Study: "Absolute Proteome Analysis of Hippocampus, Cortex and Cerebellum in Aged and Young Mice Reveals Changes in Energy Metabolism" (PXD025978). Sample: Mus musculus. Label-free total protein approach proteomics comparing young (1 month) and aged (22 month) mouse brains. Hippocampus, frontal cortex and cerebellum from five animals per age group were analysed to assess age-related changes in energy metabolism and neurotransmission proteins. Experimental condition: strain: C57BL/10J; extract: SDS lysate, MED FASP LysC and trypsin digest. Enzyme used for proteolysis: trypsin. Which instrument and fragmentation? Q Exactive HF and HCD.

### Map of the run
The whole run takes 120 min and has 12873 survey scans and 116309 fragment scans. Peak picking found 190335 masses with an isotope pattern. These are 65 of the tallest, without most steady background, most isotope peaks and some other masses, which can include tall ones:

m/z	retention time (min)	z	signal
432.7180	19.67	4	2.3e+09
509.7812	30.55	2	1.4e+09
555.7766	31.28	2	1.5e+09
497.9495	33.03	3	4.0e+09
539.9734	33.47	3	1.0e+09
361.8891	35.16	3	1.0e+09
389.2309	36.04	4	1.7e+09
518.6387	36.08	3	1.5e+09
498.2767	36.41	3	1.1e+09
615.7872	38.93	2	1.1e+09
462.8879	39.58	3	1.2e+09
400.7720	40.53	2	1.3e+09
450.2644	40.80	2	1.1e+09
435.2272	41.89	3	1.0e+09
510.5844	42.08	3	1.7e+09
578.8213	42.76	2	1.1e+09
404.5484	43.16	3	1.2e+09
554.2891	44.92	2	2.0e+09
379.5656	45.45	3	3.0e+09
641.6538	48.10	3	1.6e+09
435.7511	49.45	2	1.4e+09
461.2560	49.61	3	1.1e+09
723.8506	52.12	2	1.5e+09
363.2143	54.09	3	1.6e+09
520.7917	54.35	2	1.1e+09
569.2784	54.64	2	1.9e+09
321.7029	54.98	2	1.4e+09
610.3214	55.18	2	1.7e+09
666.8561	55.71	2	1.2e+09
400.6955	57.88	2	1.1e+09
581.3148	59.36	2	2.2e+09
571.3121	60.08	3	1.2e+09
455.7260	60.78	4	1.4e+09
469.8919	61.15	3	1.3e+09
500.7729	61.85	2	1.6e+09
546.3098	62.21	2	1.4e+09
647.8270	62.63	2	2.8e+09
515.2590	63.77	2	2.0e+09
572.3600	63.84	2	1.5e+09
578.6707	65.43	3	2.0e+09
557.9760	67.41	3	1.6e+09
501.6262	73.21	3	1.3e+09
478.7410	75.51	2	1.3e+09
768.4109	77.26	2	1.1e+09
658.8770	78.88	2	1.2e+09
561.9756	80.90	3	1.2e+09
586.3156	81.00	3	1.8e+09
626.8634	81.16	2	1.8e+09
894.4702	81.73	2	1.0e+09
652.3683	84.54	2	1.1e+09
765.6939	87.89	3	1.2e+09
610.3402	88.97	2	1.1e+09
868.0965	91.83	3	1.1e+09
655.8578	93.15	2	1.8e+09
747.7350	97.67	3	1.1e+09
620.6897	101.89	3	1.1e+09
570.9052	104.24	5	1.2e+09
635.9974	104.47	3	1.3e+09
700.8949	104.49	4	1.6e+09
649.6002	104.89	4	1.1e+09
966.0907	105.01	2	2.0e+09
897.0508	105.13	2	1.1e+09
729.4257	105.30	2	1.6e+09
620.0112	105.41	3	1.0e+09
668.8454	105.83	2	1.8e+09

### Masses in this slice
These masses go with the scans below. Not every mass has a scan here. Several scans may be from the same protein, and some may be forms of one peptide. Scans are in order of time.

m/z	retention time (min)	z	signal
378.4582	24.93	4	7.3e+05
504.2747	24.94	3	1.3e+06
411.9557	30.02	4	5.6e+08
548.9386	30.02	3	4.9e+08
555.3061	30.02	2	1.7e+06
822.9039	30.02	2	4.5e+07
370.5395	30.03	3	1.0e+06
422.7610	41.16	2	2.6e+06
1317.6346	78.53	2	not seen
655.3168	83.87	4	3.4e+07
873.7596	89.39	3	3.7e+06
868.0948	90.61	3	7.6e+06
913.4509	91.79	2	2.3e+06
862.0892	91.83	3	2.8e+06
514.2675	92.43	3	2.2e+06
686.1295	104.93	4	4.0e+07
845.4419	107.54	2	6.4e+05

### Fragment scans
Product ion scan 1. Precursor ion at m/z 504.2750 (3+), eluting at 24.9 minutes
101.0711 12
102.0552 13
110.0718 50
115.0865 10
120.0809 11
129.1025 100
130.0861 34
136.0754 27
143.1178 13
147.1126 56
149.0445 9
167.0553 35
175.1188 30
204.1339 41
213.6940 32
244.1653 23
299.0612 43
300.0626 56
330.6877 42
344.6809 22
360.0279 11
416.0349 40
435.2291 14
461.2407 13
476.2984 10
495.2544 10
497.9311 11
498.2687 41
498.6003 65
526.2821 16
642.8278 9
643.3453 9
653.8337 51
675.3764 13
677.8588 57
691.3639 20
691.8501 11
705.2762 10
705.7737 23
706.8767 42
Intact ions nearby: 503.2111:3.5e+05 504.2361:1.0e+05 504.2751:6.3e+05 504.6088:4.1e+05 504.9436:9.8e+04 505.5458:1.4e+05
Peak identities:
- Imm-Q, 101.0711
- Imm-E, 102.0552
- y1, 175.1188
- y5++, 330.6877
- y7-NH3++, 435.2291
- parent-H2O+++, 498.2687
- parent-NH3+++, 498.6003
- b5, 526.2821
- y5-NH3, 643.3453
- y12++, 677.8588
Plausible peptides: {"RPGSQVPEVTRER": 0.90}
Source protein: Disheveled-associated activator of morphogenesis 2 (Daam2, Q80U19)

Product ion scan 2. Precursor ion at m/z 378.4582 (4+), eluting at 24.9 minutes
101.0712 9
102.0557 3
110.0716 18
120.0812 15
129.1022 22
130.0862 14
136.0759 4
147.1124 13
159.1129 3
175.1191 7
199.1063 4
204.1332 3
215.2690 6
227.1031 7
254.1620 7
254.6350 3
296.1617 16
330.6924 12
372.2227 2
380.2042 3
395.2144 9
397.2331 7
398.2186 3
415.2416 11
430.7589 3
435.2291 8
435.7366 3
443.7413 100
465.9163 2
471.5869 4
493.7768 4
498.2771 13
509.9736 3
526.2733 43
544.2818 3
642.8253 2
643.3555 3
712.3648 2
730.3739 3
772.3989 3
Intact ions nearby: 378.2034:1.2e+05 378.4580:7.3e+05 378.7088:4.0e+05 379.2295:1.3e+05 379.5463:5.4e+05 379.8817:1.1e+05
The same neutral mass as scan 1, in a different charge state and at about the same time. Recurring here: scan 1's b5, y1 and y5++.
Peak identities:
- Imm-Q, 101.0712
- Imm-E, 102.0557
- y1, 175.1191
- PE-CO internal, 199.1063
- PE internal, 227.1031
- b2, 254.1620
- b5-H2O++, 254.6350
- y7+++, 296.1617
- y5++, 330.6924
- b4-H2O, 380.2042
- y6++, 395.2144
- b4, 398.2186
- y7-NH3++, 435.2291
- y7++, 443.7413
- a5, 498.2771
- b5, 526.2733
- y4-NH3, 544.2818
- y5-NH3, 643.3555
- PEVTRE internal, 712.3648
- y6-NH3, 772.3989
Plausible peptides: {"RPGSQVPEVTRER": 0.99}
Source protein: Disheveled-associated activator of morphogenesis 2 (Daam2, Q80U19)

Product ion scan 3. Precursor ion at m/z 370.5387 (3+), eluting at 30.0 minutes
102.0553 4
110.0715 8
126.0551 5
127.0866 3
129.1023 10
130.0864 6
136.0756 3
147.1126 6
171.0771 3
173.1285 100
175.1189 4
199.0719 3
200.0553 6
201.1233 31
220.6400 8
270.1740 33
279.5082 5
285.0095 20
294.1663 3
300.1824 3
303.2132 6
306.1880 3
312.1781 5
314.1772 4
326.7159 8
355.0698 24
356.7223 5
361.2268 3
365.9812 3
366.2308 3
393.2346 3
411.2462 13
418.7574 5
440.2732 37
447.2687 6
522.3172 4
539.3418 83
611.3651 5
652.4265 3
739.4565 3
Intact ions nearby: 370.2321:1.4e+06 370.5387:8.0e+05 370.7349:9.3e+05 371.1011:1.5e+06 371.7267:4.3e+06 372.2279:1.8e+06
Peak identities:
- a1, 102.0553
- Imm-H, 110.0715
- y1-H2O, 129.1023
- y1-NH3, 130.0864
- y1, 147.1126
- SI-CO internal, 173.1285
- b2-H2O, 199.0719
- SI internal, 201.1233
- y3++, 220.6400
- y4++, 270.1740
- y7+++, 279.5082
- HR internal, 294.1663
- y2, 303.2132
- y5++, 326.7159
- y6-H2O++, 361.2268
- VHR internal, 393.2346
- y7++, 418.7574
- y3, 440.2732
- y8++, 447.2687
- y4-NH3, 522.3172
- y4, 539.3418
- y5, 652.4265
- y6, 739.4565
Plausible peptides: {"ESGPSIVHRK": 0.90}
Source protein: Actin, cytoplasmic 2 (Actg1, P63260) (or a close relative)

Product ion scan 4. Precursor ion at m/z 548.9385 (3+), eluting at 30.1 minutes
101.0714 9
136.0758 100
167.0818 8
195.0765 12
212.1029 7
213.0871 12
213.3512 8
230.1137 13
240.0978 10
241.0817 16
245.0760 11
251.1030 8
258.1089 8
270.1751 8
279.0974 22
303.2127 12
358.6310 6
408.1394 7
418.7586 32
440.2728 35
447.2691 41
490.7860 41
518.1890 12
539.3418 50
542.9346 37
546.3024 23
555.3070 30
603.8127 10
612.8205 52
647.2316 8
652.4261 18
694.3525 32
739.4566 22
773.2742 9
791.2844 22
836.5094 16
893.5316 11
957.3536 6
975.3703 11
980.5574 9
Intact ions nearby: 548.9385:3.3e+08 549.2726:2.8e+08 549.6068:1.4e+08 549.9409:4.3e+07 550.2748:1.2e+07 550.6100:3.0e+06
Compared with scan 3, the neutral mass is about 535.20 Da heavier. The two peak together, so the shorter may have broken off the longer in the ion source. Shared peaks include scan 3's y2, y3, y4, y4++, y5, y6, y7++ and y8++.
Peak identities:
- a1, 101.0714
- Imm-Y, 136.0758
- a2, 230.1137
- b2-H2O, 240.0978
- b2-NH3, 241.0817
- DE internal, 245.0760
- YD-CO internal, 251.1030
- b2, 258.1089
- y4++, 270.1751
- YD internal, 279.0974
- y2, 303.2127
- EYD internal, 408.1394
- y7++, 418.7586
- y3, 440.2728
- y8++, 447.2691
- y9++, 490.7860
- b4-H2O, 518.1890
- y4, 539.3418
- parent-H2O+++, 542.9346
- y10-H2O++, 546.3024
- y10++, 555.3070
- y11-H2O++, 603.8127
- y11++, 612.8205
- b5-H2O, 647.2316
- y5, 652.4261
- y12++, 694.3525
- y6, 739.4566
- b7-H2O, 791.2844
- y7, 836.5094
- y8, 893.5316
- b9-H2O, 975.3703
- y9, 980.5574
Plausible peptides: {"QEYDESGPSIVHRK": 0.99}
Source protein: Actin, cytoplasmic 2 (Actg1, P63260) (or a close relative)

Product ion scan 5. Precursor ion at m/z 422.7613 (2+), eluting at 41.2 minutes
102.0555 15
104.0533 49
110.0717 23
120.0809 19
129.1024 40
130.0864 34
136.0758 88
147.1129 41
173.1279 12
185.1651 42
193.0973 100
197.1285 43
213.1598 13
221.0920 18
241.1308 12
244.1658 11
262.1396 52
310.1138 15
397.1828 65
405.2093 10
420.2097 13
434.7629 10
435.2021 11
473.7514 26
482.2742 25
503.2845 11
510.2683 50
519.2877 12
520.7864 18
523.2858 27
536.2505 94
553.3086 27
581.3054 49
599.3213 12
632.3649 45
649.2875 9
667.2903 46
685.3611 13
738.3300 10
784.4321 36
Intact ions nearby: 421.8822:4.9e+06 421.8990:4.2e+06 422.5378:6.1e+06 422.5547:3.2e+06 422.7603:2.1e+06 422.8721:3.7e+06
Peak identities:
- Imm-E, 102.0555
- y1-H2O, 129.1024
- y1-NH3, 130.0864
- y1, 147.1129
- a2, 185.1651
- b2, 213.1598
- y4, 420.2097
- y6, 632.3649
Plausible peptides: {"VILVEGSK": 0.95}
Source protein: Protoporphyrinogen oxidase (Ppox, P51175)

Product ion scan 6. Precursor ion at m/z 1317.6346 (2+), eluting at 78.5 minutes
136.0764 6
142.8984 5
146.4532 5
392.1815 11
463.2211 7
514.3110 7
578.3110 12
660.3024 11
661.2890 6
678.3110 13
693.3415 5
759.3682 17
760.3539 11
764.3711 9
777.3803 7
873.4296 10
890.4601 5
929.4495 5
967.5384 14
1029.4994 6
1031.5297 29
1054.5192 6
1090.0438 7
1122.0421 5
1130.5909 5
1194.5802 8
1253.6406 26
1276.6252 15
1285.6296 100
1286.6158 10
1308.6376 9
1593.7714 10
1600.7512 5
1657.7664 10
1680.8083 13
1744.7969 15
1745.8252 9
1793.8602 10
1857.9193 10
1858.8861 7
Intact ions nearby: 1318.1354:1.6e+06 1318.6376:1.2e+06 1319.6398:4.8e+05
Peak identities:
- Imm-Y, 136.0764
- b3, 392.1815
- b4, 463.2211
- y4-CH4SO, 514.3110
- y4, 578.3110
- b6-H2O, 660.3024
- b6-NH3, 661.2890
- b6, 678.3110
- y5, 693.3415
- b7-H2O, 759.3682
- b7-NH3, 760.3539
- y6, 764.3711
- b7, 777.3803
- b8-NH3, 873.4296
- b8, 890.4601
- y17++, 929.4495
- y9-CH4SO, 967.5384
- y19++, 1029.4994
- y9, 1031.5297
- y21-CH4SO++, 1090.0438
- y21++, 1122.0421
- y10-CH4SO, 1130.5909
- y10, 1194.5802
- b13-NH3, 1276.6252
- parent-CH4SO++, 1285.6296
- parent-H2O++, 1308.6376
- y15-CH4SO, 1593.7714
- y14, 1600.7512
- y15, 1657.7664
- y16-CH4SO, 1680.8083
- y16, 1744.7969
- y17, 1857.9193
Plausible peptides: {"DLYANTVLSGGTTM(ox)YPGIADRM(ox)QK": 0.50, "DLYANTVLSGGTTM(ox)YPGLADRM(ox)QK": 0.50}
The sequence fits with Ile and with Leu.
Source protein: Actin, cytoplasmic 2 (Actg1, P63260) (or a close relative)

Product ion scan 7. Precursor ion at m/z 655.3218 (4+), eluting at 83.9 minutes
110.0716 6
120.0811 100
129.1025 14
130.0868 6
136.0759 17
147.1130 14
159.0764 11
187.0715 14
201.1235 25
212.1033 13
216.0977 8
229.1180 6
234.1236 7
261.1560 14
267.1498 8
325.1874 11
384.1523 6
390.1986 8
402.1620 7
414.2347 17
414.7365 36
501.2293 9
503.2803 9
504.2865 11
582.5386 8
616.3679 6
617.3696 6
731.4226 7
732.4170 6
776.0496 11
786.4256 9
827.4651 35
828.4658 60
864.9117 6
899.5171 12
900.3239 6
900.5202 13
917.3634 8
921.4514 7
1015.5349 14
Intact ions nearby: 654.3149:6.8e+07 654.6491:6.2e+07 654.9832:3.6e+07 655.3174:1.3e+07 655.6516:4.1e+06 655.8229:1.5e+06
Peak identities:
- y1-H2O, 129.1025
- y1-NH3, 130.0868
- Imm-Y, 136.0759
- y1, 147.1130
- a2, 201.1235
- b2, 229.1180
- y16++, 864.9117
- y17++, 921.4514
- y9, 1015.5349
Plausible peptides: {"DLYANTVLSGGTTM(ox)YPGIADRMQK": 0.30, "DLYANTVLSGGTTM(ox)YPGLADRMQK": 0.30}
The sequence fits with Ile and with Leu.
Source protein: Actin, cytoplasmic 2 (Actg1, P63260) (or a close relative), if the peptide is right
Apparently also in the isolation window: DATNVGDEGGFAPNILENK [z=3] - b2 187.0715, y2 261.1560, y3 390.1986, b4 402.1620, b5 501.2293, y4 503.2803, y5 616.3679, y7 827.4651

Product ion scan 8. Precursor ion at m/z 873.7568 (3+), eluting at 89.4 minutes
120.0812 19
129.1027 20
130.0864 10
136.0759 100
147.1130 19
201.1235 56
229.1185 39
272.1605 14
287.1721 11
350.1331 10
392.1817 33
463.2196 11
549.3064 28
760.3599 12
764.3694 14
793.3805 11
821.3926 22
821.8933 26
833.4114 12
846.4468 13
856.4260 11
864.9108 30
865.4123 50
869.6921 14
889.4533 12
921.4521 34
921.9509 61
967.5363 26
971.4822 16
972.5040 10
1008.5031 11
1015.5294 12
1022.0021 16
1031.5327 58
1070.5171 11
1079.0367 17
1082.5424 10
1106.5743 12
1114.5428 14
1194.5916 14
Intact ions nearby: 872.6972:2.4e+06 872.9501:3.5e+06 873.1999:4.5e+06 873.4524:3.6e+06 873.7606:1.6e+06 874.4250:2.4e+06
Peak identities:
- y1-H2O, 129.1027
- y1-NH3, 130.0864
- Imm-Y, 136.0759
- y1, 147.1130
- a2, 201.1235
- b2, 229.1185
- YAN(deam) internal, 350.1331
- b3, 392.1817
- b4, 463.2196
- b7-H2O, 760.3599
- y13++, 764.3694
- y15++, 821.3926
- y15++ iso1, 821.8933
- y16++, 864.9108
- y16++ iso1, 865.4123
- y17++, 921.4521
- y17++ iso1, 921.9509
- y9, 1031.5327
- y20-NH3++, 1070.5171
- y21++, 1114.5428
- y10, 1194.5916
Plausible peptides: {"DLYAN(deam)TVLSGGTTMYP(ox)GIADRMQK": 0.15, "DLYAN(deam)TVLSGGTTMYPGIADRM(ox)QK": 0.10, "DLYAN(deam)TVLSGGTTMYPGLADRM(ox)QK": 0.10}
Source protein: Actin, cytoplasmic 2 (Actg1, P63260) (or a close relative), if the peptide is right

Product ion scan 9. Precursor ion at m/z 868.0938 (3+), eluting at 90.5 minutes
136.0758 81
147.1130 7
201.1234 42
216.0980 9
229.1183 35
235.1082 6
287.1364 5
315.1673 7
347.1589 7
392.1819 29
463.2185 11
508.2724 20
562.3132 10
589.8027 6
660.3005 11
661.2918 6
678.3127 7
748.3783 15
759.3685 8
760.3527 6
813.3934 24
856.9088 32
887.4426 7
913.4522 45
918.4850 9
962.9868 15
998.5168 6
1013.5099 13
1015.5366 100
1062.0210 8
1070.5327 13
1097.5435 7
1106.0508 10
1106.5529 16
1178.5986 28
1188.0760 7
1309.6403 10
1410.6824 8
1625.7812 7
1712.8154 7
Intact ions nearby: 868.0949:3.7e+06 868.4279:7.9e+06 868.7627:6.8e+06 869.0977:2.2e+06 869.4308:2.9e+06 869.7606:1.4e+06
Peak identities:
- Imm-Y, 136.0758
- y1, 147.1130
- a2, 201.1234
- NT internal, 216.0980
- b2, 229.1183
- YA internal, 235.1082
- ANT internal, 287.1364
- NTV internal, 315.1673
- b3, 392.1819
- b4, 463.2185
- y9++, 508.2724
- y4, 562.3132
- y10++, 589.8027
- b6-H2O, 660.3005
- b6, 678.3127
- y6, 748.3783
- b7-H2O, 759.3685
- b7-NH3, 760.3527
- y15++, 813.3934
- y16++, 856.9088
- y17++, 913.4522
- y8, 918.4850
- y18++, 962.9868
- y9-NH3, 998.5168
- y19++, 1013.5099
- y9, 1015.5366
- y20-NH3++, 1062.0210
- y20++, 1070.5327
- y21-NH3++, 1097.5435
- y21++, 1106.0508
- y21++ iso1, 1106.5529
- y10, 1178.5986
- y11, 1309.6403
- y12, 1410.6824
- y15, 1625.7812
- y16, 1712.8154
Plausible peptides: {"DLYANTVLSGGTTMYPGIADRMQK": 0.50, "DLYANTVLSGGTTMYPGLADRMQK": 0.50}
The sequence fits with Ile and with Leu.
Source protein: Actin, cytoplasmic 2 (Actg1, P63260) (or a close relative)

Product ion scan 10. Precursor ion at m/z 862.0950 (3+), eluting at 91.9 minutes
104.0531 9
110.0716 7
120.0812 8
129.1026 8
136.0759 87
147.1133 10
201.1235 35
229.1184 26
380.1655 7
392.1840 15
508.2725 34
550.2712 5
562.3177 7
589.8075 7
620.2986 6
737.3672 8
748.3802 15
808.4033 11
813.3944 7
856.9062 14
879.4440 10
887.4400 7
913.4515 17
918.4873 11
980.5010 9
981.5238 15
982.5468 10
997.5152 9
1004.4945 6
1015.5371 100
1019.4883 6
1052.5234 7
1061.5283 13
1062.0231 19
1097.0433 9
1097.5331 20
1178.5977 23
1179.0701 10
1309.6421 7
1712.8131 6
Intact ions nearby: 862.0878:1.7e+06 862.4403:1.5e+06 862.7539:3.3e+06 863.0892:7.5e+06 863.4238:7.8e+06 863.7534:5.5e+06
Peak identities:
- Imm-M, 104.0531
- y1-H2O, 129.1026
- Imm-Y, 136.0759
- y1, 147.1133
- a2, 201.1235
- b2, 229.1184
- b3, 392.1840
- y9++, 508.2725
- y4, 562.3177
- y10++, 589.8075
- y6, 748.3802
- y15++, 813.3944
- y16++, 856.9062
- y17++, 913.4515
- y8, 918.4873
- y9-H2O, 997.5152
- y19++, 1004.4945
- y9, 1015.5371
- y20-H2O++, 1052.5234
- y20++, 1061.5283
- y20++ iso1, 1062.0231
- y21++, 1097.0433
- y10, 1178.5977
- y11, 1309.6421
- y16, 1712.8131
Plausible peptides: {"DLYANT(-h2o)VLSGGTTMYPGIADRMQK": 0.45, "DLYANT(-h2o)VLSGGTTMYPGLADRMQK": 0.45}
The sequence fits with Ile and with Leu.
Source protein: Actin, cytoplasmic 2 (Actg1, P63260) (or a close relative)

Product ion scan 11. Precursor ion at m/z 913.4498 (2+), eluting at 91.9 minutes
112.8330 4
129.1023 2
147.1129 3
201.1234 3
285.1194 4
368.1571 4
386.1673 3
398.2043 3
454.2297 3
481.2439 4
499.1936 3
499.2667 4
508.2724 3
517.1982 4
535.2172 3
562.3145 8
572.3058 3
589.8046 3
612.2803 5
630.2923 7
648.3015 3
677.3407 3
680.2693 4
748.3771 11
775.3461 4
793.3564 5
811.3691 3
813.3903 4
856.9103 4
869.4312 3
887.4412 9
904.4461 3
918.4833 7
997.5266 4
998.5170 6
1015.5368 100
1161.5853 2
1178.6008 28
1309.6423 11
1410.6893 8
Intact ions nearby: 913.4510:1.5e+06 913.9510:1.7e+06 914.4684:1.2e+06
Peak identities:
- y1-H2O, 129.1023
- y1, 147.1129
- b2, 201.1234
- b5-H2O, 398.2043
- PGIAD internal, 454.2297
- y9-H2O++, 499.2667
- y9++, 508.2724
- y4, 562.3145
- y10++, 589.8046
- b7-H2O, 630.2923
- b7, 648.3015
- y5, 677.3407
- y6, 748.3771
- b8-H2O, 793.3564
- b8, 811.3691
- y15++, 813.3903
- y16++, 856.9103
- parent-H2O++, 904.4461
- y8, 918.4833
- y9-H2O, 997.5266
- y9-NH3, 998.5170
- y9, 1015.5368
- y10, 1178.6008
- y11, 1309.6423
- y12, 1410.6893
Plausible peptides: {"LSGGTTMYPGIADRMQK": 0.50, "LSGGTTMYPGLADRMQK": 0.50}
The sequence fits with Ile and with Leu.
Source protein: Actin, cytoplasmic 2 (Actg1, P63260) (or a close relative)

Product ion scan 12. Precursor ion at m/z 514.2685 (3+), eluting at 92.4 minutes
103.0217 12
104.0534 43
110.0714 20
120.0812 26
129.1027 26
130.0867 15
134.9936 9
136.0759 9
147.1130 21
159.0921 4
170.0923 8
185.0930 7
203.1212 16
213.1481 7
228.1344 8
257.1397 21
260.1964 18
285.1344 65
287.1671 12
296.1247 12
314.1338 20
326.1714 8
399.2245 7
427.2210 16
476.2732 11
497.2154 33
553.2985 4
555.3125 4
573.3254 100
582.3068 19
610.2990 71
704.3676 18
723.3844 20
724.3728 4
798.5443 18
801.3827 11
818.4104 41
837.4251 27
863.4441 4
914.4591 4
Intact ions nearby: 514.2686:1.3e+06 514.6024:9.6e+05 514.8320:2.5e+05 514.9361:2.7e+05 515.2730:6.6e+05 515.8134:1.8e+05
Peak identities:
- Imm-M, 104.0534
- Imm-H, 110.0714
- Imm-F, 120.0812
- y1-H2O, 129.1027
- y1-NH3, 130.0867
- y1, 147.1130
- PS internal, 185.0930
- LN internal, 228.1344
- a2, 257.1397
- y2, 260.1964
- b2, 285.1344
- y5++, 287.1671
- PSE-H2O internal, 296.1247
- PSE internal, 314.1338
- PDI internal, 326.1714
- PSEL internal, 427.2210
- y4, 476.2732
- b4, 497.2154
- PDILN internal, 553.2985
- y5-H2O, 555.3125
- y5, 573.3254
- a5, 582.3068
- b5, 610.2990
- y6, 704.3676
- b6, 723.3844
- y7-NH3, 801.3827
- y7, 818.4104
- b7, 837.4251
- y8-NH3, 914.4591
Plausible peptides: {"HFPDILNMPSELK": 0.99}
Source protein: Disheveled-associated activator of morphogenesis 2 (Daam2, Q80U19)

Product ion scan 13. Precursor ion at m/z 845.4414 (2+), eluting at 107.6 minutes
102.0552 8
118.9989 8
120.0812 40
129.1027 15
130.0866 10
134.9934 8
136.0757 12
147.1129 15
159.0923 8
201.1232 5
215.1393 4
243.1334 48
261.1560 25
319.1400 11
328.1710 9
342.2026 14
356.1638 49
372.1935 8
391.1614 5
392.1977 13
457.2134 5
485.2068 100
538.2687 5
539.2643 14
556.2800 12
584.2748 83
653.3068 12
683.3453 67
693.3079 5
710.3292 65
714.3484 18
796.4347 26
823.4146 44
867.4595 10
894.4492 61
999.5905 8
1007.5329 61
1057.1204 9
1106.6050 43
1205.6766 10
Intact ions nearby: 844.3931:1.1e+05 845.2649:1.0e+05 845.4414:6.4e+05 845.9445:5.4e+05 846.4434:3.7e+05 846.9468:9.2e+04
Peak identities:
- Imm-E, 102.0552
- Imm-F, 120.0812
- y1-H2O, 129.1027
- y1-NH3, 130.0866
- y1, 147.1129
- LE-CO internal, 215.1393
- LE internal, 243.1334
- y2, 261.1560
- GNF internal, 319.1400
- a3, 328.1710
- LEV internal, 342.2026
- b3, 356.1638
- y3, 392.1977
- a4, 457.2134
- b4, 485.2068
- y4, 539.2643
- a5, 556.2800
- b5, 584.2748
- y5, 653.3068
- b6, 683.3453
- y6-NH3, 693.3079
- y6, 710.3292
- b7, 796.4347
- y7, 823.4146
- b8, 867.4595
- y8, 894.4492
- y9, 1007.5329
- y10, 1106.6050
- y11, 1205.6766
Plausible peptides: {"(pyro)-QMLEVVLAIGNFMNK": 0.99}
Source protein: Disheveled-associated activator of morphogenesis 2 (Daam2, Q80U19)

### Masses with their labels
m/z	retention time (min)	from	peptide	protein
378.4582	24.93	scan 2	RPGSQVPEVTRER	Daam2
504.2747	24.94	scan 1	RPGSQVPEVTRER	Daam2
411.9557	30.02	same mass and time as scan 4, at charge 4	QEYDESGPSIVHRK	Actg1 (or a close relative)
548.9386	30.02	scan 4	QEYDESGPSIVHRK	Actg1 (or a close relative)
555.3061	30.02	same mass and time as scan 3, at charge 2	ESGPSIVHRK	Actg1 (or a close relative)
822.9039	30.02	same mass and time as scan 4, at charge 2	QEYDESGPSIVHRK	Actg1 (or a close relative)
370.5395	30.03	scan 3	ESGPSIVHRK	Actg1 (or a close relative)
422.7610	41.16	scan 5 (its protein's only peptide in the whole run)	VILVEGSK	Ppox (rests on one peptide)
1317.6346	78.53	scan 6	DLYANTVLSGGTTM(ox)YPGIADRM(ox)QK (I or L uncertain)	Actg1 (or a close relative)
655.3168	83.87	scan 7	DLYANTVLSGGTTM(ox)YPGIADRMQK (only a guess)	Actg1 (or a close relative), if the peptide is right
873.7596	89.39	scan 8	DLYAN(deam)TVLSGGTTMYP(ox)GIADRMQK (only a guess)	Actg1 (or a close relative), if the peptide is right
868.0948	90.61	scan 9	DLYANTVLSGGTTMYPGIADRMQK (I or L uncertain)	Actg1 (or a close relative)
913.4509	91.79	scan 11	LSGGTTMYPGIADRMQK (I or L uncertain)	Actg1 (or a close relative)
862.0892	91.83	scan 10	DLYANT(-h2o)VLSGGTTMYPGIADRMQK (I or L uncertain)	Actg1 (or a close relative)
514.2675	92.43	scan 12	HFPDILNMPSELK	Daam2
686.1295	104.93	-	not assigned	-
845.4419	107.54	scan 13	(pyro)-QMLEVVLAIGNFMNK	Daam2

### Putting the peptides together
- Scans 1, 2, 12 and 13: 3 peptides of Disheveled-associated activator of morphogenesis 2 (Daam2, Q80U19). These scans cover residues 845-859, 900-912 and 1096-1108 of its 1115 residues.
- Scans 3, 4, 6, 9, 10 and 11: 4 peptides of Actin, cytoplasmic 2 (Actg1, P63260). These scans cover residues 292-315 and 360-373 of its 375 residues. Each could also come from a close relative. Scans 7 and 8 may belong here too.